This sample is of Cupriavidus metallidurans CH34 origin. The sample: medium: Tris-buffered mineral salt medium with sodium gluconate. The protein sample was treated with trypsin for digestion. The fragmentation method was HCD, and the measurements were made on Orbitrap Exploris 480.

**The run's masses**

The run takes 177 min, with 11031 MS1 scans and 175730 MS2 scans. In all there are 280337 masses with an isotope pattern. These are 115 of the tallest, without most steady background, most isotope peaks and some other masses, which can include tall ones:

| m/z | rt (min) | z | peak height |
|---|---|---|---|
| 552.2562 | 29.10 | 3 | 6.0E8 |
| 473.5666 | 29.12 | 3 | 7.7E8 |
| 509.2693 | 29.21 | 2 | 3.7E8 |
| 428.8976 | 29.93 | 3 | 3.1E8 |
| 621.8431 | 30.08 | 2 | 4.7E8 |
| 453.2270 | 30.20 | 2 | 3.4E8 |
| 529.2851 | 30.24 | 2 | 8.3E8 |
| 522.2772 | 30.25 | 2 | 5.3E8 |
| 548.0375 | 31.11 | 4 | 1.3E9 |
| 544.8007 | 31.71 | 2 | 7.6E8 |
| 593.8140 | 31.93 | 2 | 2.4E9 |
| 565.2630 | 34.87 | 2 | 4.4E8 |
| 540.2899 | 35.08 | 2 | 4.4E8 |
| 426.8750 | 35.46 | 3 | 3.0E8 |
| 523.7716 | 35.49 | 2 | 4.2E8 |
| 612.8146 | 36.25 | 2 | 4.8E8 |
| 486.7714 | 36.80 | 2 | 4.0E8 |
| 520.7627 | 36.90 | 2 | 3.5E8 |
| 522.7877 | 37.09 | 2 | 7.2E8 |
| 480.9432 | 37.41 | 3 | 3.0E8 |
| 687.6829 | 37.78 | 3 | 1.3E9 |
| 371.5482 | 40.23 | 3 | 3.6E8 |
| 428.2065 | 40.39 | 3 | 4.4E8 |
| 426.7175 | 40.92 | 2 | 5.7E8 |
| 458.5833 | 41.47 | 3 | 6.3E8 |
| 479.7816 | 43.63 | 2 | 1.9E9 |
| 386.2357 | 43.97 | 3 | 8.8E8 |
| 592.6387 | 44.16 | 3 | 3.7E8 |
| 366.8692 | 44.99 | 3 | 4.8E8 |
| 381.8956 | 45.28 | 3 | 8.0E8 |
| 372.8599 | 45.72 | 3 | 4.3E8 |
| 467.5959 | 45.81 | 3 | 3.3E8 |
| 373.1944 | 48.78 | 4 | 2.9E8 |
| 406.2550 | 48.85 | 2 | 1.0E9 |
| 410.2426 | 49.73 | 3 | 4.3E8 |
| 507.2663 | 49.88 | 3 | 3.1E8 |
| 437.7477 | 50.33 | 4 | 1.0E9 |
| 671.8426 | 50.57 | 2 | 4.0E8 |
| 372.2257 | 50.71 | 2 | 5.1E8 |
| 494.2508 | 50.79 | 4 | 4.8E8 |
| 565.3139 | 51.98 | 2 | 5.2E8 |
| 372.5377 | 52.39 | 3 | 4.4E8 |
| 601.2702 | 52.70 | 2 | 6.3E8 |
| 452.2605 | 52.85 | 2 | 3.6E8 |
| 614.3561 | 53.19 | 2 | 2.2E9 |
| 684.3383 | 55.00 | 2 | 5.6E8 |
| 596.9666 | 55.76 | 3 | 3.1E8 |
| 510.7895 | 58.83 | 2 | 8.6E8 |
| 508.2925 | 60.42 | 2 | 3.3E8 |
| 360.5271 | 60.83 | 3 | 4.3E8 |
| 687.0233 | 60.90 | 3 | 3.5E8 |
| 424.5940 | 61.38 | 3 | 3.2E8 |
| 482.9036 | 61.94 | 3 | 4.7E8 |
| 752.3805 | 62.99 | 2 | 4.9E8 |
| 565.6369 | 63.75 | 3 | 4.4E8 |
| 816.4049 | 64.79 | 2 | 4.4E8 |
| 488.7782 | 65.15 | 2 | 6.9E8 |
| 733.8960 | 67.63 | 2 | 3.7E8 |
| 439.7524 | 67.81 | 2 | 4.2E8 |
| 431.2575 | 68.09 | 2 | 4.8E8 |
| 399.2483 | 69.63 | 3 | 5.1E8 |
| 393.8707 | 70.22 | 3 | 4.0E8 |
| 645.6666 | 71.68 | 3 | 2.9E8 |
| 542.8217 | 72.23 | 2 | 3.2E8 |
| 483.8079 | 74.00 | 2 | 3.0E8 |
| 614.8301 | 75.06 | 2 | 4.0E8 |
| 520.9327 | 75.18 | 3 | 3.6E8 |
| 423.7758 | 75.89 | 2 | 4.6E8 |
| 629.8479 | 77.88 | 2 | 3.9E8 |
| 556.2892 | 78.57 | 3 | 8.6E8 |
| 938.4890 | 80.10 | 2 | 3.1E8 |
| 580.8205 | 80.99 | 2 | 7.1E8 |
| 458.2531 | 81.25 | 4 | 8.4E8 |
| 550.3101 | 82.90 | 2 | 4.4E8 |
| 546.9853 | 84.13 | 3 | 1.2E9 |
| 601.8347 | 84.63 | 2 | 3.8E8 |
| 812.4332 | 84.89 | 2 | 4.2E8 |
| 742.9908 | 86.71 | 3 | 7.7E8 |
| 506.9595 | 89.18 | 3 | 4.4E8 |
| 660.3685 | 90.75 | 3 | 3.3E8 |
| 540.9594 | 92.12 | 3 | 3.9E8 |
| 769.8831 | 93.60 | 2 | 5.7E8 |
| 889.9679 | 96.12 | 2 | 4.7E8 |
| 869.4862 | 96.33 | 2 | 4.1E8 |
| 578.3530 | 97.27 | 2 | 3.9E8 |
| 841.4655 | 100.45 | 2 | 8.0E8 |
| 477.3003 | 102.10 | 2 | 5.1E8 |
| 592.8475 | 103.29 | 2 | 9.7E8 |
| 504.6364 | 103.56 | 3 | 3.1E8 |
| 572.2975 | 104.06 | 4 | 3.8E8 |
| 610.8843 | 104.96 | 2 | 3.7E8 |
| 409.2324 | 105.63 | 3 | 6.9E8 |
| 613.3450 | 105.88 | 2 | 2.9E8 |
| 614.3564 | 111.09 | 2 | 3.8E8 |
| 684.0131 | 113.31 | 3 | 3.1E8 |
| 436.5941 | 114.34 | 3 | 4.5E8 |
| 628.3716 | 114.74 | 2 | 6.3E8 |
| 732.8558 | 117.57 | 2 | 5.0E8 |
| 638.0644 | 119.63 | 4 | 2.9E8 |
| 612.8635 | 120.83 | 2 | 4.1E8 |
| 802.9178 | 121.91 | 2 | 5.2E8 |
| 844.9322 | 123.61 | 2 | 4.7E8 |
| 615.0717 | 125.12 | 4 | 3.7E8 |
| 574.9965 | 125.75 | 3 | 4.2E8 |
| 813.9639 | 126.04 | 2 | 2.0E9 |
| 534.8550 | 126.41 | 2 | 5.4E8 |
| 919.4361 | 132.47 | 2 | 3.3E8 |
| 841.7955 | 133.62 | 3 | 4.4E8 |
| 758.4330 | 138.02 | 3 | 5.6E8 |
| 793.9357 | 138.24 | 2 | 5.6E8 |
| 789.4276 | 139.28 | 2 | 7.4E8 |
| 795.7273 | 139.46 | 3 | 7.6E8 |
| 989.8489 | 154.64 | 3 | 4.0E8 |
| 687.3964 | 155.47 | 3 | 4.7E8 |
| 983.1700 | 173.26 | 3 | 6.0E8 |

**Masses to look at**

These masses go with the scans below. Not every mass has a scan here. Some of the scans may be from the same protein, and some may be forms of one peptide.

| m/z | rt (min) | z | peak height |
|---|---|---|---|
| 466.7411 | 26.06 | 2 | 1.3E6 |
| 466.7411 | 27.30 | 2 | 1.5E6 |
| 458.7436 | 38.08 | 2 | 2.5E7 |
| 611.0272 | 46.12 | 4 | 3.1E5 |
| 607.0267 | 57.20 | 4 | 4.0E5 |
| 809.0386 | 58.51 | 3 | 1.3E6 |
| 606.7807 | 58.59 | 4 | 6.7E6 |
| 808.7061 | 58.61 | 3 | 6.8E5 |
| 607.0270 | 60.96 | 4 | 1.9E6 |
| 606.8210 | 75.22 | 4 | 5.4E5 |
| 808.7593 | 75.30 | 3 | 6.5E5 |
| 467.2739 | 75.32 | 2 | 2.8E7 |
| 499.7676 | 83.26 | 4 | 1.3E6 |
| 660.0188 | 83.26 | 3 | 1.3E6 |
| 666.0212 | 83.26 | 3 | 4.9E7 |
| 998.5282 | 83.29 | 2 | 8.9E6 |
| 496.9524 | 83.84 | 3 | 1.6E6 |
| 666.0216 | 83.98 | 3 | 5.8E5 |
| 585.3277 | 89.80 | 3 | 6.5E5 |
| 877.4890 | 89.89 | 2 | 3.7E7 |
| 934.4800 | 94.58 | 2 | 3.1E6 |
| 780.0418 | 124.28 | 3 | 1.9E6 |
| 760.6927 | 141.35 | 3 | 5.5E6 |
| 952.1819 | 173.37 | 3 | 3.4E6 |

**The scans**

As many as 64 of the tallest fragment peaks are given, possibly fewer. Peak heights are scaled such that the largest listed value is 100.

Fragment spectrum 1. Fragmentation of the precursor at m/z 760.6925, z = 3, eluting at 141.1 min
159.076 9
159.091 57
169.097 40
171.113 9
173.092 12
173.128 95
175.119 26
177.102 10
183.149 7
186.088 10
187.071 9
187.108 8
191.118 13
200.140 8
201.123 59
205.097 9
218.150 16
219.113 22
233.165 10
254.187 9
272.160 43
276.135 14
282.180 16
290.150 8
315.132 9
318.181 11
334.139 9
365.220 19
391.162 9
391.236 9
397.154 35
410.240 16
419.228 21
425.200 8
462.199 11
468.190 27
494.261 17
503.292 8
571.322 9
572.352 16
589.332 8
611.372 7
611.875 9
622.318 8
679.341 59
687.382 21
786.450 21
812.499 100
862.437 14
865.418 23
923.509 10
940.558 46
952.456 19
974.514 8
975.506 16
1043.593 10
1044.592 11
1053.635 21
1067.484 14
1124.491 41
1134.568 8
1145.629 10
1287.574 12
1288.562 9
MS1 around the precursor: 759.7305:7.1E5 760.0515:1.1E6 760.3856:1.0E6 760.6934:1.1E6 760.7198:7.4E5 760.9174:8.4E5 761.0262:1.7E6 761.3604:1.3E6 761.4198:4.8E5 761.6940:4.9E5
Ranked matches:
- TVAFIGFADAYGDSWGQEFAK | secure
From: ABC-type transporter, periplasmic component (Rmet_3513, Q1LHJ1)
Interpreted peaks: 159.076 (internal-AD-CO) | 159.091 (imm W) | 171.113 (internal-VA) | 173.128 (a(2)+) | 177.102 (internal-GF-CO) | 186.088 (internal-GQ) | 187.071 (internal-AD) | 191.118 (internal-AF-CO) | 200.140 (y(2)-H2O+) | 201.123 (b(2)+) | 205.097 (internal-GF) | 218.150 (y(2)+) | 219.113 (internal-AF) | 272.160 (b(3)+) | 276.135 (internal-GFA) | 315.132 (internal-GQE) | 318.181 (internal-VAF) | 334.139 (internal-FAD) | 365.220 (y(3)+) | 391.162 (internal-GFAD) | 391.236 (a(4)+) | 419.228 (b(4)+) | 462.199 (internal-GQEF) | 494.261 (y(4)+) | 571.322 (b(6)-H2O+) | 589.332 (b(6)+) | 622.318 (y(5)+) | 679.341 (y(6)+) | 865.418 (y(7)+) | 952.456 (y(8)+) | 975.506 (b(10)-H2O+) | 1067.484 (y(9)+) | 1124.491 (y(10)+) | 1287.574 (y(11)+)

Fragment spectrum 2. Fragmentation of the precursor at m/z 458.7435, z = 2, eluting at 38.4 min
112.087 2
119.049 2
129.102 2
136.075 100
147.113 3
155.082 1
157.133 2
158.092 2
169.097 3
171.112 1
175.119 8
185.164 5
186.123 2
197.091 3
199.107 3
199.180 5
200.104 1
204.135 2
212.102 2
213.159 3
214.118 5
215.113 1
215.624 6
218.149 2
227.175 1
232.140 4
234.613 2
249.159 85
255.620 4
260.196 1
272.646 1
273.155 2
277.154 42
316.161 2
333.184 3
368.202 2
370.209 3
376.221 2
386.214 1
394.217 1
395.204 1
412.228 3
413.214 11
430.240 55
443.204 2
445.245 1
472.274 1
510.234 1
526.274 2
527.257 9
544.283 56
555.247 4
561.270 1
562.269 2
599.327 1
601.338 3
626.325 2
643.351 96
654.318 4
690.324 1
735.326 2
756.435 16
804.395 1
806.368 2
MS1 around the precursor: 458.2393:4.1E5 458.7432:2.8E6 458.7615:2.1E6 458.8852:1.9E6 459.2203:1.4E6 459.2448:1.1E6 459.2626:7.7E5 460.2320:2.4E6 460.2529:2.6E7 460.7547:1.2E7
Ranked matches:
- IIEPMDAK | probable
From: ABC-type transporter, periplasmic component (Rmet_3513, Q1LHJ1)
Interpreted peaks: 129.102 (y(1)-H2O+) | 147.113 (y(1)+) | 199.180 (a(2)+) | 218.149 (y(2)+) | 227.175 (b(2)+) | 561.270 (y(5)+) | 690.324 (y(6)+)

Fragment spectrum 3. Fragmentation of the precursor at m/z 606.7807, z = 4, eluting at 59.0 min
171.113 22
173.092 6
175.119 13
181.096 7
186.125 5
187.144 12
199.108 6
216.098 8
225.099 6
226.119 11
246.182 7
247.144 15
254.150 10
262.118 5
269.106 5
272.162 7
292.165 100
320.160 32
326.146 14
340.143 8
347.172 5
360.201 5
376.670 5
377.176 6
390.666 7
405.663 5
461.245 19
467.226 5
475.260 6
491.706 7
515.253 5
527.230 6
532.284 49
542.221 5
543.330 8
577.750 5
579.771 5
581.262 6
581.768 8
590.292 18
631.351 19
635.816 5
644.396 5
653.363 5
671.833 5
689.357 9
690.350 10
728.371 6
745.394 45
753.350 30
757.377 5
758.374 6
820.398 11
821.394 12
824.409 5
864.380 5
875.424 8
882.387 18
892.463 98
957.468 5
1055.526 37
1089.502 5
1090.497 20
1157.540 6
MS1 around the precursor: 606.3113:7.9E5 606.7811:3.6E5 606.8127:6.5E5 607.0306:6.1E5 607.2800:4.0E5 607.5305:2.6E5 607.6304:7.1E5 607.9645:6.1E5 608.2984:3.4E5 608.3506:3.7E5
Ranked matches:
- TPQNDSHMATAIAEHMTNNNVK | probable
From: ABC-type transporter, periplasmic component (Rmet_3513, Q1LHJ1)
Interpreted peaks: 171.113 (a(2)+) | 181.096 (b(2)-H2O+) | 199.108 (b(2)+) | 246.182 (y(2)+) | 390.666 (b(7)++) | 491.706 (b(9)++) | 577.750 (b(11)++) | 635.816 (y(11)++) | 689.357 (y(6)+) | 757.377 (y(14)++) | 820.398 (y(7)+) | 821.394 (y(7)+ 13C) | 957.468 (y(8)+) | 1157.540 (y(10)+)

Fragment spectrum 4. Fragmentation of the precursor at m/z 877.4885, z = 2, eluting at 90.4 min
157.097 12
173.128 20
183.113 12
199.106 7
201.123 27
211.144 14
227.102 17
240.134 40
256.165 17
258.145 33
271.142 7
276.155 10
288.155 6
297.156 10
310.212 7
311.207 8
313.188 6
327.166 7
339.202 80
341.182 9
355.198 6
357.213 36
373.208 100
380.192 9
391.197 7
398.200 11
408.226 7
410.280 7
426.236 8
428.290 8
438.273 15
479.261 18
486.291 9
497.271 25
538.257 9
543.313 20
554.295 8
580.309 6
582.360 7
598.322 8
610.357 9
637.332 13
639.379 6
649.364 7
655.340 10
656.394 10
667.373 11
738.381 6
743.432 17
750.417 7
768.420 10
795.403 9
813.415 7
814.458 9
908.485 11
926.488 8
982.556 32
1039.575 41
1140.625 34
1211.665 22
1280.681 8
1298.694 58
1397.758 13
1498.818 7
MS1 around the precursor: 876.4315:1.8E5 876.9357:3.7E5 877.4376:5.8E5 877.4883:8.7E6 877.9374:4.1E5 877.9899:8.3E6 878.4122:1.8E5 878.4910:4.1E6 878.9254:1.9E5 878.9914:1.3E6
Ranked matches:
- VGVTVSATGPAASLGIPEK | secure
From: ABC-type transporter, periplasmic component (Rmet_3513, Q1LHJ1)
Interpreted peaks: 157.097 (b(2)+) | 173.128 (internal-VT-CO) | 183.113 (internal-VT-H2O) | 199.106 (internal-PE-CO) | 201.123 (internal-VT) | 211.144 (internal-IP) | 227.102 (internal-PE) | 240.134 (internal-PAA) | 256.165 (b(3)+) | 258.145 (y(2)-H2O+) | 276.155 (y(2)+) | 288.155 (internal-TVS) | 297.156 (internal-GPAA) | 327.166 (internal-ATGP) | 339.202 (b(4)-H2O+) | 355.198 (y(3)-H2O+) | 357.213 (b(4)+) | 373.208 (y(3)+) | 438.273 (b(5)-H2O+) | 486.291 (y(4)+) | 497.271 (internal-PAASLG) | 543.313 (b(6)+) | 656.394 (y(6)+) | 743.432 (y(7)+) | 982.556 (y(10)+) | 1039.575 (y(11)+) | 1140.625 (y(12)+) | 1211.665 (b(14)+) | 1280.681 (y(14)-H2O+) | 1298.694 (y(14)+) | 1397.758 (y(15)+) | 1498.818 (y(16)+)

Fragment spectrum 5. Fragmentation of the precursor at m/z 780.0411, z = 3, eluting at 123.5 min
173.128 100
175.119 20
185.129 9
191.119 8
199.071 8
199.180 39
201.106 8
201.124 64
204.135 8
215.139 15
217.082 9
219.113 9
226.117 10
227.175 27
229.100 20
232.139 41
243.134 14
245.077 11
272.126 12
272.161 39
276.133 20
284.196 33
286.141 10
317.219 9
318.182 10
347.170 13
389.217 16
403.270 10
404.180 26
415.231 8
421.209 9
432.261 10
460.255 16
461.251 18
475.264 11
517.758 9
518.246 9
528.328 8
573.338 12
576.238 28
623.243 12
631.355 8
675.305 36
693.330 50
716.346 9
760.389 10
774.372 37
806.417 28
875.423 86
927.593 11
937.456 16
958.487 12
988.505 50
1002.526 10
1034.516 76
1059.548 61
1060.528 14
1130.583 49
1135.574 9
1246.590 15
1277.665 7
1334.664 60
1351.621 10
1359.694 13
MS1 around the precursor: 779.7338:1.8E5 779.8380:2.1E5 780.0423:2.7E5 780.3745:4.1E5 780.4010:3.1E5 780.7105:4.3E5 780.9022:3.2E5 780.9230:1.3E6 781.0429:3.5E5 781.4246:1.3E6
Ranked matches:
- SLAMVDVAAESETPMISMAASAR | probable
From: ABC-type transporter, periplasmic component (Rmet_3513, Q1LHJ1)
Interpreted peaks: 173.128 (a(2)+) | 175.119 (y(1)+) | 201.124 (b(2)+) | 272.126 (internal-AAE) | 272.161 (b(3)+) | 286.141 (internal-DVA) | 347.170 (y(7)++) | 475.264 (y(5)+) | 517.758 (y(10)++) | 693.330 (y(7)+) | 774.372 (p-NH3+++) | 806.417 (y(8)+) | 937.456 (y(9)+) | 1034.516 (y(10)+) | 1135.574 (y(11)+) | 1246.590 (y(12)-H2O+) | 1351.621 (y(13)+)

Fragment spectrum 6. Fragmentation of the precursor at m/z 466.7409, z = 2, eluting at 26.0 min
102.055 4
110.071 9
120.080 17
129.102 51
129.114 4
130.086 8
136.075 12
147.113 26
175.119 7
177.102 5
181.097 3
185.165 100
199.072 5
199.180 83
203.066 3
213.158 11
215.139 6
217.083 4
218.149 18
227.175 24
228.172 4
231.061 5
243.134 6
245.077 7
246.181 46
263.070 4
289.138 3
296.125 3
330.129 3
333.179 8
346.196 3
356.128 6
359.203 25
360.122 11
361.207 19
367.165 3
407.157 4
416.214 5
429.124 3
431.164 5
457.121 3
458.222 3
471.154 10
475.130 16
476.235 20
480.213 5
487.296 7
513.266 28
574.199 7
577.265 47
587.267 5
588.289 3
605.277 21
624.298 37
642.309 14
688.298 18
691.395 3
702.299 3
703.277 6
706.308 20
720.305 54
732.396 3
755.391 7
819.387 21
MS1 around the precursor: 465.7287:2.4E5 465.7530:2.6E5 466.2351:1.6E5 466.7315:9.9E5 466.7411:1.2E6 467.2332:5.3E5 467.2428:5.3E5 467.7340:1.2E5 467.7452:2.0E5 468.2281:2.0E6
Against scan 2, this peptide measures about 15.99 Da heavier. The peaks in common include that scan's b(2)+, y(1)+ and y(2)+. Moved by the same mass: scan 2's y(5)+ to 577.265, y(6)+ to 706.308.
Ranked matches:
- IIEPM[+15.9949]DAK | secure
From: ABC-type transporter, periplasmic component (Rmet_3513, Q1LHJ1)
Interpreted peaks: 102.055 (imm E) | 129.102 (y(1)-H2O+) | 130.086 (y(1)-NH3+) | 147.113 (y(1)+) | 199.180 (a(2)+) | 218.149 (y(2)+) | 227.175 (b(2)+) | 289.138 (y(5)++) | 333.179 (y(3)+) | 360.122 (internal-PM[+15.9949]D) | 416.214 (y(4)-CH4SO+) | 480.213 (y(4)+) | 513.266 (y(5)-CH4SO+) | 577.265 (y(5)+) | 642.309 (y(6)-CH4SO+) | 688.298 (y(6)-H2O+) | 706.308 (y(6)+) | 755.391 (y(7)-CH4SO+) | 819.387 (y(7)+)

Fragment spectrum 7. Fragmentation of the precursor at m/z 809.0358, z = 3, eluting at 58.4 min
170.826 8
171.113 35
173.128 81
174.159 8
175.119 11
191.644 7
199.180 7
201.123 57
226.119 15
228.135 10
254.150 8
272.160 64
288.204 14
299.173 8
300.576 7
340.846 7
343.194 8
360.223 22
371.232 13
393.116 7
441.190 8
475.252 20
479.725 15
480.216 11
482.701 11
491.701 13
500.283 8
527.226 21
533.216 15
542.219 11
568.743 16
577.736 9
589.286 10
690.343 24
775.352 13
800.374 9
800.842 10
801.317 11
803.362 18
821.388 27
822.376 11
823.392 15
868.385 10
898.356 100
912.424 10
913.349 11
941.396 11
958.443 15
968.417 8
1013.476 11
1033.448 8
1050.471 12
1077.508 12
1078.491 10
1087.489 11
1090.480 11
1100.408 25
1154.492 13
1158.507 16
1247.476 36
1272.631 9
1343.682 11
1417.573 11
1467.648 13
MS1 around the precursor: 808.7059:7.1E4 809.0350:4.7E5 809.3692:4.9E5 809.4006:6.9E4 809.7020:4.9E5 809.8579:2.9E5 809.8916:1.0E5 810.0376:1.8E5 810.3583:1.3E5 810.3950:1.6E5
Compared with scan 3, this peptide measures about 0.99 Da heavier. Recurring here: scan 3's b(9)++. Shifted by that mass: that scan's y(6)+ to 690.343, y(7)+ to 821.388, y(8)+ to 958.443, y(10)+ to 1158.507.
Ranked matches:
- TPQNDSHMATAIAEHMTNN[+0.9840]NVK | probable
From: ABC-type transporter, periplasmic component (Rmet_3513, Q1LHJ1)
Interpreted peaks: 171.113 (a(2)+) | 299.173 (a(3)+) | 343.194 (y(3)-NH3+) | 360.223 (y(3)+) | 441.190 (internal-HMAT) | 475.252 (y(4)+) | 479.725 (y(8)++) | 482.701 (b(9)-H2O++) | 491.701 (b(9)++) | 533.216 (b(10)-H2O++) | 542.219 (internal-PQNDS) | 568.743 (b(11)-H2O++) | 589.286 (y(5)+) | 690.343 (y(6)+) | 775.352 (y(21)+++) | 803.362 (p-NH3+++) | 821.388 (y(7)+) | 823.392 (y(15)++) | 868.385 (b(16)++) | 941.396 (y(8)-NH3+) | 958.443 (y(8)+) | 1033.448 (b(19)++) | 1087.489 (y(9)+) | 1090.480 (b(20)++) | 1154.492 (b(11)+) | 1158.507 (y(10)+) | 1467.648 (b(14)+)

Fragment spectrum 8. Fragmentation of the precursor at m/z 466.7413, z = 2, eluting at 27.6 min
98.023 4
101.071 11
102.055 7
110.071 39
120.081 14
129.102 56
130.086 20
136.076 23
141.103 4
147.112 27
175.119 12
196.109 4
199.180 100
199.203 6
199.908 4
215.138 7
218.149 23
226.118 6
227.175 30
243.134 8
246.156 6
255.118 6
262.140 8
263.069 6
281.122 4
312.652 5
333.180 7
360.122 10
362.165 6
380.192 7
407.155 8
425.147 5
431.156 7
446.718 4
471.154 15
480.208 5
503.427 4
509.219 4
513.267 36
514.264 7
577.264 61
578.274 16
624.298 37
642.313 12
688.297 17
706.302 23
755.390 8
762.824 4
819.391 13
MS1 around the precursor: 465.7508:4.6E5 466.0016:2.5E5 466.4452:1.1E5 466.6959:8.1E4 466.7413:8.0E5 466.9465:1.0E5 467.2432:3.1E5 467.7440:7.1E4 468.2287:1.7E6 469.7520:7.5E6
The same precursor as scan 6, but 2 min later. Recurring here: that scan's b(2)+, y(1)+, y(2)+, y(3)+, y(4)+, y(5)+, y(6)+ and y(7)+.
Ranked matches:
- IIEPM[+15.9949]DAK | secure
From: ABC-type transporter, periplasmic component (Rmet_3513, Q1LHJ1)
Interpreted peaks: 102.055 (imm E) | 129.102 (y(1)-H2O+) | 130.086 (y(1)-NH3+) | 147.112 (y(1)+) | 199.180 (a(2)+) | 215.138 (internal-IE-CO) | 218.149 (y(2)+) | 227.175 (b(2)+) | 243.134 (internal-IE) | 263.069 (internal-M[+15.9949]D) | 333.180 (y(3)+) | 360.122 (internal-PM[+15.9949]D) | 431.156 (internal-PM[+15.9949]DA) | 480.208 (y(4)+) | 513.267 (y(5)-CH4SO+) | 577.264 (y(5)+) | 688.297 (y(6)-H2O+) | 706.302 (y(6)+) | 755.390 (y(7)-CH4SO+) | 819.391 (y(7)+)

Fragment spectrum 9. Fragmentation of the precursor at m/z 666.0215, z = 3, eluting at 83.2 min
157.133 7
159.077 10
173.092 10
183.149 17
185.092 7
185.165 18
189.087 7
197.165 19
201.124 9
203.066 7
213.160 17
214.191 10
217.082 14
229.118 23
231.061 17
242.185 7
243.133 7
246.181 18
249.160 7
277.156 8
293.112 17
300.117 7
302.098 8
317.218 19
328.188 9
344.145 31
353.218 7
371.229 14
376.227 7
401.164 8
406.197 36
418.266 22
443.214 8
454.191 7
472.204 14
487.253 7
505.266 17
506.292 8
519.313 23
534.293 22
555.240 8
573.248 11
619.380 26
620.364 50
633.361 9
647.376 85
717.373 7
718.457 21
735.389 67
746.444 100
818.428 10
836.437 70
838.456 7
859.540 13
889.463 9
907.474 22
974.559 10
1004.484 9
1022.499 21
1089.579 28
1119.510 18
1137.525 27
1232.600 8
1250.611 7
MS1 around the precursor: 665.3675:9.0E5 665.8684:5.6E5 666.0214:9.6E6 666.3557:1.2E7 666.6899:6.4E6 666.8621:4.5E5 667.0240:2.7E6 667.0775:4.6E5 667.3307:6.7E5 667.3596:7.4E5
Ranked matches:
- KIEYIVLDDATDTTTAVK | secure
From: ABC-type transporter, periplasmic component (Rmet_3513, Q1LHJ1)
Interpreted peaks: 173.092 (internal-AT) | 185.165 (internal-IV-CO) | 189.087 (internal-TD-CO) | 201.124 (y(4)-NH3++) | 203.066 (internal-DD-CO) | 213.160 (internal-IV) | 214.191 (a(2)+) | 217.082 (internal-TD) | 229.118 (internal-LD) | 231.061 (internal-DD) | 242.185 (b(2)+) | 243.133 (internal-IE) | 246.181 (y(2)+) | 249.160 (internal-YI-CO) | 277.156 (internal-YI) | 293.112 (internal-EY) | 302.098 (internal-DDA) | 317.218 (y(3)+) | 328.188 (internal-VLD) | 344.145 (internal-LDD) | 353.218 (b(3)-H2O+) | 371.229 (b(3)+) | 406.197 (internal-IEY) | 418.266 (y(4)+) | 443.214 (internal-VLDD) | 505.266 (internal-EYIV) | 519.313 (y(5)+) | 534.293 (b(4)+) | 619.380 (a(5)+) | 620.364 (y(6)+) | 647.376 (b(5)+) | 717.373 (y(7)-H2O+) | 735.389 (y(7)+) | 746.444 (b(6)+) | 818.428 (y(8)-H2O+) | 836.437 (y(8)+) | 889.463 (y(9)-H2O+) | 907.474 (y(9)+) | 974.559 (b(8)+) | 1004.484 (y(10)-H2O+) | 1022.499 (y(10)+) | 1089.579 (b(9)+) | 1119.510 (y(11)-H2O+) | 1137.525 (y(11)+) | 1232.600 (y(12)-H2O+) | 1250.611 (y(12)+)

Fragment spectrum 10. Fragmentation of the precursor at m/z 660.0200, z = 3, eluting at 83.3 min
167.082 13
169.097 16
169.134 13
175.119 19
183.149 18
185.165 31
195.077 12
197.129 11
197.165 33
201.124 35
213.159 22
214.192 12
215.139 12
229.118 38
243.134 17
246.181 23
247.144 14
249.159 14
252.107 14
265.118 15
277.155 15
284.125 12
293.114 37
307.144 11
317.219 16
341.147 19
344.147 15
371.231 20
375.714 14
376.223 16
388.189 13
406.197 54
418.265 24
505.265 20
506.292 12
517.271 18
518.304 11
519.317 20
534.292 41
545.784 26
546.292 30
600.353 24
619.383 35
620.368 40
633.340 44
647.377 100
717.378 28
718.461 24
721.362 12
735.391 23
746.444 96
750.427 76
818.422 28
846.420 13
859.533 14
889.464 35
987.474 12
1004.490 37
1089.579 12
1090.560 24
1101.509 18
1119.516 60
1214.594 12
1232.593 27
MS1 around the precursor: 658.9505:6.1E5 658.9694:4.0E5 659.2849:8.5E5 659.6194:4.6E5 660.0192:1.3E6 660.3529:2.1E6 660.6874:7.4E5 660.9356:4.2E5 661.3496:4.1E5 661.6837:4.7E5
Compared with scan 9, this peptide measures about 18.00 Da lighter. Shared peaks include scan 9's b(6)+, b(9)+, y(2)+, y(3)+, y(4)+, y(5)+, y(6)+ and y(7)+. Moved by the same mass: that scan's y(8)+ to 818.422, y(9)+ to 889.464, y(10)+ to 1004.490, y(11)+ to 1119.516, y(12)+ to 1232.593.
Ranked matches:
- KIEYIVLDDAT[-18.0106]DTTTAVK | favoured
- KIEYIVLDDATD[-18.0106]TTTAVK | outside chance
From: ABC-type transporter, periplasmic component (Rmet_3513, Q1LHJ1)
Interpreted peaks under the best match: 185.165 (internal-IV-CO) | 201.124 (y(4)-NH3++) | 213.159 (internal-IV) | 214.192 (a(2)+) | 215.139 (internal-IE-CO) | 229.118 (internal-LD) | 243.134 (internal-IE) | 246.181 (y(2)+) | 249.159 (internal-YI-CO) | 265.118 (internal-EY-CO) | 277.155 (internal-YI) | 293.114 (internal-EY) | 317.219 (y(3)+) | 344.147 (internal-LDD) | 371.231 (b(3)+) | 376.223 (internal-YIV) | 388.189 (internal-IEY-H2O) | 406.197 (internal-IEY) | 418.265 (y(4)+) | 505.265 (internal-EYIV) | 517.271 (b(4)-NH3+) | 519.317 (y(5)+) | 534.292 (b(4)+) | 619.383 (a(5)+) | 620.368 (y(6)+) | 647.377 (b(5)+) | 717.378 (y(7)-H2O+) | 721.362 (b(13)-H2O++) | 735.391 (y(7)+) | 746.444 (b(6)+) | 818.422 (y(8)+) | 859.533 (b(7)+) | 889.464 (y(9)+) | 987.474 (y(10)-NH3+) | 1004.490 (y(10)+) | 1089.579 (b(9)+) | 1101.509 (y(11)-H2O+) | 1119.516 (y(11)+) | 1214.594 (y(12)-H2O+) | 1232.593 (y(12)+)

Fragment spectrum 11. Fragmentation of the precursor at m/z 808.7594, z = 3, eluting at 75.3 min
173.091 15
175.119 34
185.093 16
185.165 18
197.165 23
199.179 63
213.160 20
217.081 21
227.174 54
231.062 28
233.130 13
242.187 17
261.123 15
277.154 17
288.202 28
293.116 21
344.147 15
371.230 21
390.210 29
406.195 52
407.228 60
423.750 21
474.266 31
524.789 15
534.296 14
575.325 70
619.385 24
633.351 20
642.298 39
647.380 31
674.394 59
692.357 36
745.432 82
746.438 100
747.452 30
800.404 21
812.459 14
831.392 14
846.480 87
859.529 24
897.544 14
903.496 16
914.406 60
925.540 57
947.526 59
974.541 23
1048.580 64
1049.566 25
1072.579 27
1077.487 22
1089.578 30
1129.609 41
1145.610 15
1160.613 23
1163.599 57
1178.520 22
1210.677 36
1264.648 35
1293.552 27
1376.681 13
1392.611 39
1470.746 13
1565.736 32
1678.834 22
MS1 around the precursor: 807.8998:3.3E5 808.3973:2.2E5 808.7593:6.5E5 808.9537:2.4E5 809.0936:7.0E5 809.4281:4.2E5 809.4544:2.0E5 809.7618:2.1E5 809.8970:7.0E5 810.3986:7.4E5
Relative to scan 9, the neutral mass is about 428.21 Da heavier. The peaks in common include that scan's b(2)+, b(3)+, b(4)+, b(5)+, b(6)+, b(8)+ and b(9)+. Moved by the same mass: scan 9's y(2)+ to 674.394 (y(5)+ here), y(3)+ to 745.432 (y(6)+ here), y(4)+ to 846.480 (y(7)+ here), y(5)+ to 947.526 (y(8)+ here), y(6)+ to 1048.580 (y(9)+ here).
Ranked matches:
- KIEYIVLDDATDTTTAVK[+57.0215]NTR | probable
From: ABC-type transporter, periplasmic component (Rmet_3513, Q1LHJ1)
Interpreted peaks: 173.091 (internal-AT) | 175.119 (y(1)+) | 185.165 (internal-IV-CO) | 213.160 (internal-IV) | 217.081 (internal-TD) | 231.062 (internal-DD) | 242.187 (b(2)+) | 277.154 (internal-YI) | 293.116 (internal-EY) | 344.147 (internal-LDD) | 371.230 (b(3)+) | 390.210 (y(3)+) | 406.195 (internal-IEY) | 423.750 (y(7)++) | 474.266 (y(8)++) | 524.789 (y(9)++) | 534.296 (b(4)+) | 575.325 (y(4)+) | 619.385 (a(5)+) | 647.380 (b(5)+) | 674.394 (y(5)+) | 745.432 (y(6)+) | 746.438 (b(6)+) | 831.392 (y(15)-NH3++) | 846.480 (y(7)+) | 859.529 (b(7)+) | 947.526 (y(8)+) | 974.541 (b(8)+) | 1048.580 (y(9)+) | 1089.578 (b(9)+) | 1145.610 (y(10)-H2O+) | 1160.613 (b(10)+) | 1163.599 (y(10)+) | 1264.648 (y(11)+) | 1376.681 (b(12)+) | 1565.736 (y(14)+) | 1678.834 (y(15)+)

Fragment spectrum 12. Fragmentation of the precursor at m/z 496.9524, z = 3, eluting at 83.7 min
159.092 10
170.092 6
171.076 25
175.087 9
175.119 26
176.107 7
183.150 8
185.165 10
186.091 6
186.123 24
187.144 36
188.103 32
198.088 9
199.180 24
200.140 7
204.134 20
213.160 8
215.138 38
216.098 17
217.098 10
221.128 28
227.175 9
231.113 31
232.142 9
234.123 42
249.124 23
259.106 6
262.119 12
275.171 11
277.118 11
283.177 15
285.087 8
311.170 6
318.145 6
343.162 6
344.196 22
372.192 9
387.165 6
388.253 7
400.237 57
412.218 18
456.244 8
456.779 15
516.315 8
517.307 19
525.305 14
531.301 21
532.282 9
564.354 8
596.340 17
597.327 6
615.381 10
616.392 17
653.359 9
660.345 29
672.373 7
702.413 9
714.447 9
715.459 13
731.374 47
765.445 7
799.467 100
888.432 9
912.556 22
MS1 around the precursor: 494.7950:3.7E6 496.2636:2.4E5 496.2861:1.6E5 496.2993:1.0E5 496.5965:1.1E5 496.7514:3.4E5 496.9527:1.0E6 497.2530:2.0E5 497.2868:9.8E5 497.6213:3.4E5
Ranked matches:
- NTFTLLPK[+57.0215]EIAGK | favoured
From: ABC-type transporter, periplasmic component (Rmet_3513, Q1LHJ1), if the peptide is right
Interpreted peaks: 186.123 (y(2)-H2O+) | 188.103 (a(2)+) | 198.088 (b(2)-H2O+) | 204.134 (y(2)+) | 216.098 (b(2)+) | 275.171 (y(3)+) | 388.253 (y(4)+) | 400.237 (y(7)++) | 412.218 (internal-PK[+57.0215]E) | 456.779 (y(8)++) | 525.305 (internal-LPK[+57.0215]E) | 596.340 (internal-PK[+57.0215]EIA) | 653.359 (internal-PK[+57.0215]EIAG) | 672.373 (b(6)-H2O+) | 702.413 (y(6)+) | 799.467 (y(7)+) | 912.556 (y(8)+)

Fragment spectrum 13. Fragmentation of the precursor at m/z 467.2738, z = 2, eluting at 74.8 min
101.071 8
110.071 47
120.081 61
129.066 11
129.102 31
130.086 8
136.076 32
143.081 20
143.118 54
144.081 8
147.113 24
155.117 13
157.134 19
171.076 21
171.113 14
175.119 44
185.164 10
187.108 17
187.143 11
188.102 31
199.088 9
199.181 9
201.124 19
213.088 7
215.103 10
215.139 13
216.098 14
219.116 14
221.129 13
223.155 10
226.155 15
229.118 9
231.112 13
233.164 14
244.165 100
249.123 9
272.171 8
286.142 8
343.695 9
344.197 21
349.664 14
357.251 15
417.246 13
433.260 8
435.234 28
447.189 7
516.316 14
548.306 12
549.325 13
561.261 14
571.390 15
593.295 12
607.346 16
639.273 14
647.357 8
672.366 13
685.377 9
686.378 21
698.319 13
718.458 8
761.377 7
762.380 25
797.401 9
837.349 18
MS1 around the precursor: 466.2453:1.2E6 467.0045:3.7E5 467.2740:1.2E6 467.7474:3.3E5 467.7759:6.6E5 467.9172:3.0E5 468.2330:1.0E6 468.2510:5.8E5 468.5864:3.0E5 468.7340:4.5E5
Ranked matches:
- NTFTLLPK | secure
From: ABC-type transporter, periplasmic component (Rmet_3513, Q1LHJ1)
Interpreted peaks: 120.081 (imm F) | 129.102 (y(1)-H2O+) | 130.086 (y(1)-NH3+) | 147.113 (y(1)+) | 188.102 (a(2)+) | 216.098 (b(2)+) | 226.155 (y(2)-H2O+) | 244.165 (y(2)+) | 357.251 (y(3)+) | 447.189 (b(4)-NH3+) | 571.390 (y(5)+) | 672.366 (b(6)-H2O+) | 718.458 (y(6)+)

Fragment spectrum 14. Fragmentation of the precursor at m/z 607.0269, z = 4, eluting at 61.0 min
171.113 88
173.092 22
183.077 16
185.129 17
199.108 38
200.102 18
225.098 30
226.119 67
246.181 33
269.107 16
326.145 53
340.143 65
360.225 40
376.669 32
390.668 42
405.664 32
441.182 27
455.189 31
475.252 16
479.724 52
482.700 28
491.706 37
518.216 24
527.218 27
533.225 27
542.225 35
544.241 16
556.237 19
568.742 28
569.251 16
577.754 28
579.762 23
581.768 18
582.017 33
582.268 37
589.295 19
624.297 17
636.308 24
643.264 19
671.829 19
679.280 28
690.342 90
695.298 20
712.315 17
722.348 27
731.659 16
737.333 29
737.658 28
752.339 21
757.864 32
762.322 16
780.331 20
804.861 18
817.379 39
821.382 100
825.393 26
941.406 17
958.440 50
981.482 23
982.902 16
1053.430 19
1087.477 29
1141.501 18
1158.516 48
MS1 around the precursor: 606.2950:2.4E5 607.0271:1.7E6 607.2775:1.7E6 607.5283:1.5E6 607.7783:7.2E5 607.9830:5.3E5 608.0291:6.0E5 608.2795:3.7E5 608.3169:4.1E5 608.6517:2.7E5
Same neutral mass as scan 7, in a different charge state, but 3 min later. The peaks in common include that scan's y(4)+, y(5)+, y(6)+, y(7)+, y(8)+, y(8)++, y(9)+ and y(10)+.
Ranked matches:
- TPQNDSHMATAIAEHMTNN[+0.9840]NVK | probable
- TPQNDSHMATAIAEHMTNNN[+0.9840]VK | outside chance
From: ABC-type transporter, periplasmic component (Rmet_3513, Q1LHJ1)
Interpreted peaks under the best match: 171.113 (a(2)+) | 173.092 (internal-AT) | 185.129 (internal-AI) | 199.108 (b(2)+) | 225.098 (internal-SH) | 226.119 (internal-PQ) | 246.181 (y(2)+) | 269.107 (internal-HM) | 340.143 (internal-HMA) | 360.225 (y(3)+) | 390.668 (b(7)++) | 455.189 (internal-PQND) | 475.252 (y(4)+) | 479.724 (y(8)++) | 482.700 (b(9)-H2O++) | 491.706 (b(9)++) | 533.225 (b(10)-H2O++) | 542.225 (b(10)++) | 544.241 (y(9)++) | 556.237 (b(5)+) | 568.742 (b(11)-H2O++) | 577.754 (b(11)++) | 579.762 (y(10)++) | 581.768 (y(21)++++) | 582.017 (y(21)++++ 13C) | 582.268 (y(21)++++ 13C2) | 589.295 (y(5)+) | 636.308 (y(11)++) | 643.264 (b(6)+) | 671.829 (y(12)++) | 679.280 (internal-PQNDSH) | 690.342 (y(6)+) | 722.348 (y(13)++) | 757.864 (y(14)++) | 762.322 (b(7)-H2O+) | 780.331 (b(7)+) | 821.382 (y(7)+) | 941.406 (y(8)-NH3+) | 958.440 (y(8)+) | 1087.477 (y(9)+) | 1141.501 (y(10)-NH3+) | 1158.516 (y(10)+)

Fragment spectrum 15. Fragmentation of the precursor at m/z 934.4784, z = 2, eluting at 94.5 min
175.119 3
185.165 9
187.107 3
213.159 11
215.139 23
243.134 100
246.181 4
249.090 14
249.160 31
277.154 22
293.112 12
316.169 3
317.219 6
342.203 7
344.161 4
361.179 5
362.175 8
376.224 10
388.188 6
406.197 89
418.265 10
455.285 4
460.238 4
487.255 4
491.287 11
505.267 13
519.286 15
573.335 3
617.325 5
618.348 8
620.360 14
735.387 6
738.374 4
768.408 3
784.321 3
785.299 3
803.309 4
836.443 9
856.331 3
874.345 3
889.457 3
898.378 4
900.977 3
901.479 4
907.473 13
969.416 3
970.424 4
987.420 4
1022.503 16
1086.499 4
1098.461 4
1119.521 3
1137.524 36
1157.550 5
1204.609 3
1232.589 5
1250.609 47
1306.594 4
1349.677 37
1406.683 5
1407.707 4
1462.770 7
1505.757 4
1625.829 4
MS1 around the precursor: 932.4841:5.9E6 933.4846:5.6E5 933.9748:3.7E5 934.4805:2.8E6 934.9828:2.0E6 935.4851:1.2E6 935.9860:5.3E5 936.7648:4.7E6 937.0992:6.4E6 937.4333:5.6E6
Against scan 9, this peptide measures about 128.10 Da lighter. Shared peaks include that scan's y(4)+, y(6)+, y(7)+, y(8)+, y(9)+, y(10)+, y(11)+ and y(12)+. Shifted by that mass: that scan's b(3)+ to 243.134 (b(2)+ here), b(4)+ to 406.197 (b(3)+ here), b(5)+ to 519.286 (b(4)+ here), b(6)+ to 618.348 (b(5)+ here).
Ranked matches:
- IEYIVLDDATDTTTAVK | secure
From: ABC-type transporter, periplasmic component (Rmet_3513, Q1LHJ1)
Interpreted peaks: 185.165 (internal-IV-CO) | 213.159 (internal-IV) | 215.139 (a(2)+) | 243.134 (b(2)+) | 246.181 (y(2)+) | 249.160 (internal-YI-CO) | 277.154 (internal-YI) | 293.112 (internal-EY) | 317.219 (y(3)+) | 376.224 (internal-YIV) | 388.188 (b(3)-H2O+) | 406.197 (b(3)+) | 418.265 (y(4)+) | 491.287 (a(4)+) | 505.267 (internal-EYIV) | 519.286 (b(4)+) | 618.348 (b(5)+) | 620.360 (y(6)+) | 735.387 (y(7)+) | 836.443 (y(8)+) | 889.457 (y(9)-H2O+) | 907.473 (y(9)+) | 1022.503 (y(10)+) | 1119.521 (y(11)-H2O+) | 1137.524 (y(11)+) | 1232.589 (y(12)-H2O+) | 1250.609 (y(12)+) | 1349.677 (y(13)+) | 1462.770 (y(14)+) | 1625.829 (y(15)+)

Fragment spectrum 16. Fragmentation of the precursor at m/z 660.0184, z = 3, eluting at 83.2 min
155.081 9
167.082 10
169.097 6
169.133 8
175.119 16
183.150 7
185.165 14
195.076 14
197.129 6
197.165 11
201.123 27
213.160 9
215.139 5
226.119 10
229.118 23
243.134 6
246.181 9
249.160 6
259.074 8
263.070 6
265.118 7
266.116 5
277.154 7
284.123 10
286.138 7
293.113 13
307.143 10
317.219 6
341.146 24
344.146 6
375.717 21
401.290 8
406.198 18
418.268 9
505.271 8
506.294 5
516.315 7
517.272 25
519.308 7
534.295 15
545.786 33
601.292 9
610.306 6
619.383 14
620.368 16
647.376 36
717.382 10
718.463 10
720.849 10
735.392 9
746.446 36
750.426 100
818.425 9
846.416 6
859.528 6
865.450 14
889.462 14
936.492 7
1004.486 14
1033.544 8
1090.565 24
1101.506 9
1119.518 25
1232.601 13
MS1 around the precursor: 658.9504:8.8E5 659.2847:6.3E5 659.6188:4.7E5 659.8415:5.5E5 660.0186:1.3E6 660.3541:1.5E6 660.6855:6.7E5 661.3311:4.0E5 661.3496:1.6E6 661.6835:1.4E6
Relative to scan 9, the neutral mass is about 18.01 Da lighter. Recurring here: that scan's b(4)+, b(5)+, b(6)+, y(2)+, y(3)+, y(4)+, y(6)+ and y(7)+. Shifted by that mass: scan 9's y(8)+ to 818.425, y(9)+ to 889.462, y(10)+ to 1004.486, y(11)+ to 1119.518, y(12)+ to 1232.601.
Ranked matches:
- KIEYIVLDDAT[-18.0106]DTTTAVK | favoured
- KIEYIVLDDATD[-18.0106]TTTAVK | outside chance
From: ABC-type transporter, periplasmic component (Rmet_3513, Q1LHJ1)
Interpreted peaks under the best match: 201.123 (y(4)-NH3++) | 246.181 (y(2)+) | 317.219 (y(3)+) | 344.146 (internal-LDD) | 406.198 (internal-IEY) | 418.268 (y(4)+) | 506.294 (a(4)+) | 517.272 (b(4)-NH3+) | 534.295 (b(4)+) | 619.383 (a(5)+) | 620.368 (y(6)+) | 647.376 (b(5)+) | 717.382 (y(7)-H2O+) | 735.392 (y(7)+) | 746.446 (b(6)+) | 818.425 (y(8)+) | 859.528 (b(7)+) | 889.462 (y(9)+) | 1004.486 (y(10)+) | 1101.506 (y(11)-H2O+) | 1119.518 (y(11)+) | 1232.601 (y(12)+)

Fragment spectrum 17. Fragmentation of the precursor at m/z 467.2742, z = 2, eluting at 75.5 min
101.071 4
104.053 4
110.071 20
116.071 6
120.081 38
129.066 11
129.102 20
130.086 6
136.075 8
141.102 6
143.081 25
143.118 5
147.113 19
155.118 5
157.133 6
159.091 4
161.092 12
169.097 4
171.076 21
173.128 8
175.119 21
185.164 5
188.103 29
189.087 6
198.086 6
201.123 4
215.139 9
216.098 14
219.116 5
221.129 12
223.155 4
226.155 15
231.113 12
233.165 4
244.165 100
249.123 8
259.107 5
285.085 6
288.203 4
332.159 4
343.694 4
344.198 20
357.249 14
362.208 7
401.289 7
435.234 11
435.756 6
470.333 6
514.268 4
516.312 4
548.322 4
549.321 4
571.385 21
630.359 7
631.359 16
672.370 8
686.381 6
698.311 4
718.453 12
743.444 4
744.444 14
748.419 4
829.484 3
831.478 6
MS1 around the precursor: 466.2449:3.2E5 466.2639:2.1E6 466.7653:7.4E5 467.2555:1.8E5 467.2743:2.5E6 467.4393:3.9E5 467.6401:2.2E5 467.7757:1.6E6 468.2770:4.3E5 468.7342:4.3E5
Same precursor as scan 13. The peaks in common include scan 13's b(2)+, y(1)+, y(2)+, y(3)+, y(5)+ and y(6)+.
Ranked matches:
- NTFTLLPK | secure
From: ABC-type transporter, periplasmic component (Rmet_3513, Q1LHJ1)
Interpreted peaks: 120.081 (imm F) | 129.102 (y(1)-H2O+) | 130.086 (y(1)-NH3+) | 147.113 (y(1)+) | 188.103 (a(2)+) | 198.086 (b(2)-H2O+) | 216.098 (b(2)+) | 226.155 (y(2)-H2O+) | 244.165 (y(2)+) | 344.198 (internal-FTL-H2O) | 357.249 (y(3)+) | 362.208 (internal-FTL) | 470.333 (y(4)+) | 571.385 (y(5)+) | 672.370 (b(6)-H2O+) | 718.453 (y(6)+)
Likely co-fragmented peptide: TSLNDLLR [z=2] - 175.119 (y(1)+) | 189.087 (b(2)+) | 288.203 (y(2)+) | 401.289 (y(3)+) | 516.312 (y(4)+) | 630.359 (y(5)+) | 743.444 (y(6)+)

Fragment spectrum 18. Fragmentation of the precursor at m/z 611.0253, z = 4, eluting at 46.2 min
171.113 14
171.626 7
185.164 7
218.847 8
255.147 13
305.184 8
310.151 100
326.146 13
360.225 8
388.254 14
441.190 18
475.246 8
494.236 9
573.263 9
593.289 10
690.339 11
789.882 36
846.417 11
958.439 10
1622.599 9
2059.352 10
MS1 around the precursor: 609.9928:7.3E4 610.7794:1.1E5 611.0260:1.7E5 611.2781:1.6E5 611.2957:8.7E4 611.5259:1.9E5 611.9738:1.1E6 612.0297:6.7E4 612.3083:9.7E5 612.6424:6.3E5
Ranked matches:
- TPQNDSHM[+15.9949]ATAIAEHMTNN[+0.9840]NVK | uncertain
- TPQNDSHM[+15.9949]ATAIAEHMTN[+0.9840]NNVK | outside chance
From: ABC-type transporter, periplasmic component (Rmet_3513, Q1LHJ1), if the peptide is right
Interpreted peaks under the best match: 171.113 (a(2)+) | 360.225 (y(3)+) | 475.246 (y(4)+) | 690.339 (y(6)+) | 958.439 (y(8)+)

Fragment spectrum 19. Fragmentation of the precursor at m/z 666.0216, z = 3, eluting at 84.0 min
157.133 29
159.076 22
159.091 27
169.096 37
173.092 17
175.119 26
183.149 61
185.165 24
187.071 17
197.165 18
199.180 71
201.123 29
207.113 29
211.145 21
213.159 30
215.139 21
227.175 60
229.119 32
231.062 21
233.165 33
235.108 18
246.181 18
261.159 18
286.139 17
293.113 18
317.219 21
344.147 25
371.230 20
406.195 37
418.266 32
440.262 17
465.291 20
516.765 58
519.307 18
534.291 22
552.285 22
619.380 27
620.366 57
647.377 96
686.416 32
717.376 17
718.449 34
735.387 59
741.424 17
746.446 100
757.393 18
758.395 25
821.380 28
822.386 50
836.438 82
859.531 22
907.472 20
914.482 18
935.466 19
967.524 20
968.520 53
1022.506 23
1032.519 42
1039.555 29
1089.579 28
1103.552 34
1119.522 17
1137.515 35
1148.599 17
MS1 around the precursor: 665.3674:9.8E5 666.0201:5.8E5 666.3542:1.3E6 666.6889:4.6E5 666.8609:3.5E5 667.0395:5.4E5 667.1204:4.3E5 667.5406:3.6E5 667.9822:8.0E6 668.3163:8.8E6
Same precursor as scan 9. Shared peaks include scan 9's y(4)+, y(5)+, y(6)+, y(7)+, y(8)+, y(9)+, y(10)+ and y(11)+.
Ranked matches:
- KIEYIVLDDATDTTTAVK | secure
From: ABC-type transporter, periplasmic component (Rmet_3513, Q1LHJ1)
Interpreted peaks: 201.123 (y(4)-NH3++) | 246.181 (y(2)+) | 317.219 (y(3)+) | 344.147 (internal-LDD) | 371.230 (b(3)+) | 406.195 (internal-IEY) | 418.266 (y(4)+) | 519.307 (y(5)+) | 534.291 (b(4)+) | 619.380 (a(5)+) | 620.366 (y(6)+) | 647.377 (b(5)+) | 717.376 (y(7)-H2O+) | 718.449 (a(6)+) | 735.387 (y(7)+) | 746.446 (b(6)+) | 836.438 (y(8)+) | 859.531 (b(7)+) | 907.472 (y(9)+) | 1022.506 (y(10)+) | 1089.579 (b(9)+) | 1119.522 (y(11)-H2O+) | 1137.515 (y(11)+)

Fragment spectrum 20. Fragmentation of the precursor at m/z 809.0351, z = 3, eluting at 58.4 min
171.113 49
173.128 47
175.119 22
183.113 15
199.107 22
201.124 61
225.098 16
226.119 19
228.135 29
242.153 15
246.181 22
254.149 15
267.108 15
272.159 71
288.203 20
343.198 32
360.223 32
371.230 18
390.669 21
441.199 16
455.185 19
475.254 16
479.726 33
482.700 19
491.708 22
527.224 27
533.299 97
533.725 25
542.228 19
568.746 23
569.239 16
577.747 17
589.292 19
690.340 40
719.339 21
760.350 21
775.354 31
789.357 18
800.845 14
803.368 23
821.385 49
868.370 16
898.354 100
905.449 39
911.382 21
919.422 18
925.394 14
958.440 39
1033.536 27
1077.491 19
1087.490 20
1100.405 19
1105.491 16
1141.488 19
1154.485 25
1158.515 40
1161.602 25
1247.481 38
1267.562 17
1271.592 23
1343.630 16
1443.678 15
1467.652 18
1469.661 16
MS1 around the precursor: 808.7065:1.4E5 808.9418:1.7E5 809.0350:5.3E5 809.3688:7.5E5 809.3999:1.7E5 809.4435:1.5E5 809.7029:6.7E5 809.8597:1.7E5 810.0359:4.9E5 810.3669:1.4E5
The same precursor as scan 7 and at about the same time. Shared peaks include scan 7's y(5)+, y(6)+, y(7)+, y(8)+, y(8)++, y(9)+, y(10)+ and y(21)+++.
Ranked matches:
- TPQNDSHMATAIAEHMTNN[+0.9840]NVK | probable
- TPQNDSHMATAIAEHMTNNN[+0.9840]VK | outside chance
From: ABC-type transporter, periplasmic component (Rmet_3513, Q1LHJ1)
Interpreted peaks under the best match: 171.113 (a(2)+) | 199.107 (b(2)+) | 225.098 (internal-SH) | 226.119 (internal-PQ) | 246.181 (y(2)+) | 267.108 (internal-EH) | 343.198 (y(3)-NH3+) | 360.223 (y(3)+) | 390.669 (b(7)++) | 455.185 (internal-PQND) | 475.254 (y(4)+) | 479.726 (y(8)++) | 482.700 (b(9)-H2O++) | 491.708 (b(9)++) | 533.725 (b(10)-NH3++) | 542.228 (b(10)++) | 568.746 (b(11)-H2O++) | 569.239 (b(11)-NH3++) | 577.747 (b(11)++) | 589.292 (y(5)+) | 690.340 (y(6)+) | 775.354 (y(21)+++) | 803.368 (p-NH3+++) | 821.385 (y(7)+) | 868.370 (b(16)++) | 911.382 (b(8)+) | 958.440 (y(8)+) | 1087.490 (y(9)+) | 1105.491 (y(20)-NH3++) | 1141.488 (y(10)-NH3+) | 1154.485 (b(11)+) | 1158.515 (y(10)+) | 1267.562 (b(12)+) | 1271.592 (y(11)+) | 1443.678 (y(13)+) | 1467.652 (b(14)+)

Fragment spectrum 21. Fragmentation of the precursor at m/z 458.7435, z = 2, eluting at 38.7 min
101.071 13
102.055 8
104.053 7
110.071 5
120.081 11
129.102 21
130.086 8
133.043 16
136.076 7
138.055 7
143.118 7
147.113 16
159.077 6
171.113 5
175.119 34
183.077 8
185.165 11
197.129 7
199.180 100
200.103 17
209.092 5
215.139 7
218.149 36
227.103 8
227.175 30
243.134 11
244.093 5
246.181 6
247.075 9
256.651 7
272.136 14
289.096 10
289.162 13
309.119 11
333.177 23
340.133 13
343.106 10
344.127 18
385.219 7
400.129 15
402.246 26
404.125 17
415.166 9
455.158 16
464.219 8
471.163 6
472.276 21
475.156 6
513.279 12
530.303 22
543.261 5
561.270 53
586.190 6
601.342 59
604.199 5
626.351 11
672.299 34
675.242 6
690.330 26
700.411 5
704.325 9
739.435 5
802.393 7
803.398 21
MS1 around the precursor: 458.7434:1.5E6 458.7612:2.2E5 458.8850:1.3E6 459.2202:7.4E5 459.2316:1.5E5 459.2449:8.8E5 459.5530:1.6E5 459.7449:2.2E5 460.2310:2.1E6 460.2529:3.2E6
Same precursor as scan 2 and at about the same time. Recurring here: scan 2's b(2)+, y(1)+, y(2)+ and y(5)+.
Ranked matches:
- IIEPMDAK | secure
From: ABC-type transporter, periplasmic component (Rmet_3513, Q1LHJ1)
Interpreted peaks: 102.055 (imm E) | 104.053 (imm M) | 129.102 (y(1)-H2O+) | 130.086 (y(1)-NH3+) | 147.113 (y(1)+) | 199.180 (a(2)+) | 218.149 (y(2)+) | 227.175 (b(2)+) | 272.136 (y(5)-H2O++) | 333.177 (y(3)+) | 344.127 (internal-PMD) | 415.166 (internal-PMDA) | 464.219 (y(4)+) | 543.261 (y(5)-H2O+) | 561.270 (y(5)+) | 672.299 (y(6)-H2O+) | 803.398 (y(7)+)

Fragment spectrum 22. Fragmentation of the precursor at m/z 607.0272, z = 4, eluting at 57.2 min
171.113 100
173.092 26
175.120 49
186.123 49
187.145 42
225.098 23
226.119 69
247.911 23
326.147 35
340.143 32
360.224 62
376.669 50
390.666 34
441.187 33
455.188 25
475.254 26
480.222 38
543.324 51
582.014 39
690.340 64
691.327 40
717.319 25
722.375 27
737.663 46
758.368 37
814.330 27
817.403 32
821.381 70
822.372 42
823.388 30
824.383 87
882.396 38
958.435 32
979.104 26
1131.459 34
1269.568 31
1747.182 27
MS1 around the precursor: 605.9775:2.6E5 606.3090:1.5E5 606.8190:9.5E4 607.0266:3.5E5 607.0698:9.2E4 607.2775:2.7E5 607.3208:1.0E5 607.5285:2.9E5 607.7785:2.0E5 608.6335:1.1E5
Same precursor as scan 14, but 4 min earlier. Shared peaks include scan 14's b(7)++, y(3)+, y(4)+, y(6)+, y(7)+ and y(8)+.
Ranked matches:
- TPQNDSHMATAIAEHMTNN[+0.9840]NVK | probable
From: ABC-type transporter, periplasmic component (Rmet_3513, Q1LHJ1)
Interpreted peaks: 171.113 (a(2)+) | 340.143 (internal-HMA) | 360.224 (y(3)+) | 390.666 (b(7)++) | 455.188 (internal-PQND) | 475.254 (y(4)+) | 690.340 (y(6)+) | 821.381 (y(7)+) | 823.388 (y(15)++) | 958.435 (y(8)+)

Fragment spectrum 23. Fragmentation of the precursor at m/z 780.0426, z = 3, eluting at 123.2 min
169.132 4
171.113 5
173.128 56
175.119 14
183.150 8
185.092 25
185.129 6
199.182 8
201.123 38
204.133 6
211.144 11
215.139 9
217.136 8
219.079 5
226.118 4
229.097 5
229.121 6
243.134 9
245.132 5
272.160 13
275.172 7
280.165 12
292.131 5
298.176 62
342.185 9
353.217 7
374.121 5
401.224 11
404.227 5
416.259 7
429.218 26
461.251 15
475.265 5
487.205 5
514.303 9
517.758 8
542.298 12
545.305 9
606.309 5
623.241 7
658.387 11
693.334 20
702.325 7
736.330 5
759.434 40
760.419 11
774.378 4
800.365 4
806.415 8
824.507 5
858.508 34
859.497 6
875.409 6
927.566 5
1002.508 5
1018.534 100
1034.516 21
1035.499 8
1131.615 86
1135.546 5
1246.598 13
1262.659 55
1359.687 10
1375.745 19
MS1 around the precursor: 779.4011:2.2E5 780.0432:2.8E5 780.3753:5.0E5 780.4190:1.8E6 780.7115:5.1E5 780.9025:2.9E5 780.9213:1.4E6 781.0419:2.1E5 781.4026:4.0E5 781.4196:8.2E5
Same precursor as scan 5 and at about the same time. Recurring here: scan 5's b(2)+, b(3)+, y(1)+, y(5)+, y(7)+, y(8)+, y(10)+ and y(10)++.
Ranked matches:
- SLAMVDVAAESETPMISMAASAR | probable
From: ABC-type transporter, periplasmic component (Rmet_3513, Q1LHJ1)
Interpreted peaks: 173.128 (a(2)+) | 175.119 (y(1)+) | 201.123 (b(2)+) | 272.160 (b(3)+) | 342.185 (internal-PMI) | 404.227 (y(4)+) | 429.218 (internal-PMIS) | 475.265 (y(5)+) | 517.758 (y(10)++) | 606.309 (y(6)+) | 693.334 (y(7)+) | 774.378 (p-NH3+++) | 806.415 (y(8)+) | 1034.516 (y(10)+) | 1135.546 (y(11)+) | 1246.598 (y(12)-H2O+)

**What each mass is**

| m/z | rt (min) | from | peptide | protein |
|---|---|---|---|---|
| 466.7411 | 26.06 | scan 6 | IIEPM[+15.9949]DAK | ABC-type transporter, periplasmic component (Q1LHJ1) |
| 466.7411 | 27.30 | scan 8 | IIEPM[+15.9949]DAK | ABC-type transporter, periplasmic component (Q1LHJ1) |
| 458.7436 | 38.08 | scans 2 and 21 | IIEPMDAK | ABC-type transporter, periplasmic component (Q1LHJ1) |
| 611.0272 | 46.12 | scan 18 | TPQNDSHM[+15.9949]ATAIAEHMTNN[+0.9840]NVK (only a guess) | ABC-type transporter, periplasmic component (Q1LHJ1), if the peptide is right |
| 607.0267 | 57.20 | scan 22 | TPQNDSHMATAIAEHMTNN[+0.9840]NVK | ABC-type transporter, periplasmic component (Q1LHJ1) |
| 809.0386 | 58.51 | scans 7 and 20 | TPQNDSHMATAIAEHMTNN[+0.9840]NVK | ABC-type transporter, periplasmic component (Q1LHJ1) |
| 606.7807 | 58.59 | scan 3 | TPQNDSHMATAIAEHMTNNNVK | ABC-type transporter, periplasmic component (Q1LHJ1) |
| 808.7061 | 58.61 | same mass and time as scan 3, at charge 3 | TPQNDSHMATAIAEHMTNNNVK | ABC-type transporter, periplasmic component (Q1LHJ1) |
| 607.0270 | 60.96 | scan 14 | TPQNDSHMATAIAEHMTNN[+0.9840]NVK (site uncertain) | ABC-type transporter, periplasmic component (Q1LHJ1) |
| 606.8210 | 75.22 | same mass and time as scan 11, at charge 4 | KIEYIVLDDATDTTTAVK[+57.0215]NTR | ABC-type transporter, periplasmic component (Q1LHJ1) |
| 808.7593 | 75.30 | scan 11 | KIEYIVLDDATDTTTAVK[+57.0215]NTR | ABC-type transporter, periplasmic component (Q1LHJ1) |
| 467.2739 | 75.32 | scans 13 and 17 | NTFTLLPK | ABC-type transporter, periplasmic component (Q1LHJ1) |
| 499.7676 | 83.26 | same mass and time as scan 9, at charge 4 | KIEYIVLDDATDTTTAVK | ABC-type transporter, periplasmic component (Q1LHJ1) |
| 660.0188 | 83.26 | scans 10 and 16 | KIEYIVLDDAT[-18.0106]DTTTAVK (site uncertain) | ABC-type transporter, periplasmic component (Q1LHJ1) |
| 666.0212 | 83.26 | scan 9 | KIEYIVLDDATDTTTAVK | ABC-type transporter, periplasmic component (Q1LHJ1) |
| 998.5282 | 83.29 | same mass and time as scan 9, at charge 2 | KIEYIVLDDATDTTTAVK | ABC-type transporter, periplasmic component (Q1LHJ1) |
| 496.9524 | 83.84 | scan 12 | NTFTLLPK[+57.0215]EIAGK (uncertain) | ABC-type transporter, periplasmic component (Q1LHJ1), if the peptide is right |
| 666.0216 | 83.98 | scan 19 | KIEYIVLDDATDTTTAVK | ABC-type transporter, periplasmic component (Q1LHJ1) |
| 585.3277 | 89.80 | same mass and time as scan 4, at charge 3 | VGVTVSATGPAASLGIPEK | ABC-type transporter, periplasmic component (Q1LHJ1) |
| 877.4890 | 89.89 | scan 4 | VGVTVSATGPAASLGIPEK | ABC-type transporter, periplasmic component (Q1LHJ1) |
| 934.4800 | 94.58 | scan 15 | IEYIVLDDATDTTTAVK | ABC-type transporter, periplasmic component (Q1LHJ1) |
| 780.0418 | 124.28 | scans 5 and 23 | SLAMVDVAAESETPMISMAASAR | ABC-type transporter, periplasmic component (Q1LHJ1) |
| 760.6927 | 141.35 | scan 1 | TVAFIGFADAYGDSWGQEFAK | ABC-type transporter, periplasmic component (Q1LHJ1) |
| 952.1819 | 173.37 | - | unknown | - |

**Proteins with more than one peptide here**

- Scans 1, 2, 3, 4, 5, 6, 7, 8, 9, 10, 11, 13, 14, 15, 16, 17, 19, 20, 21, 22 and 23: 9 peptides of ABC-type transporter, periplasmic component (Rmet_3513, Q1LHJ1). These scans cover residues 27-53, 59-79, 99-129 and 136-178 of its 382 residues. Scans 12 and 18 may belong here too.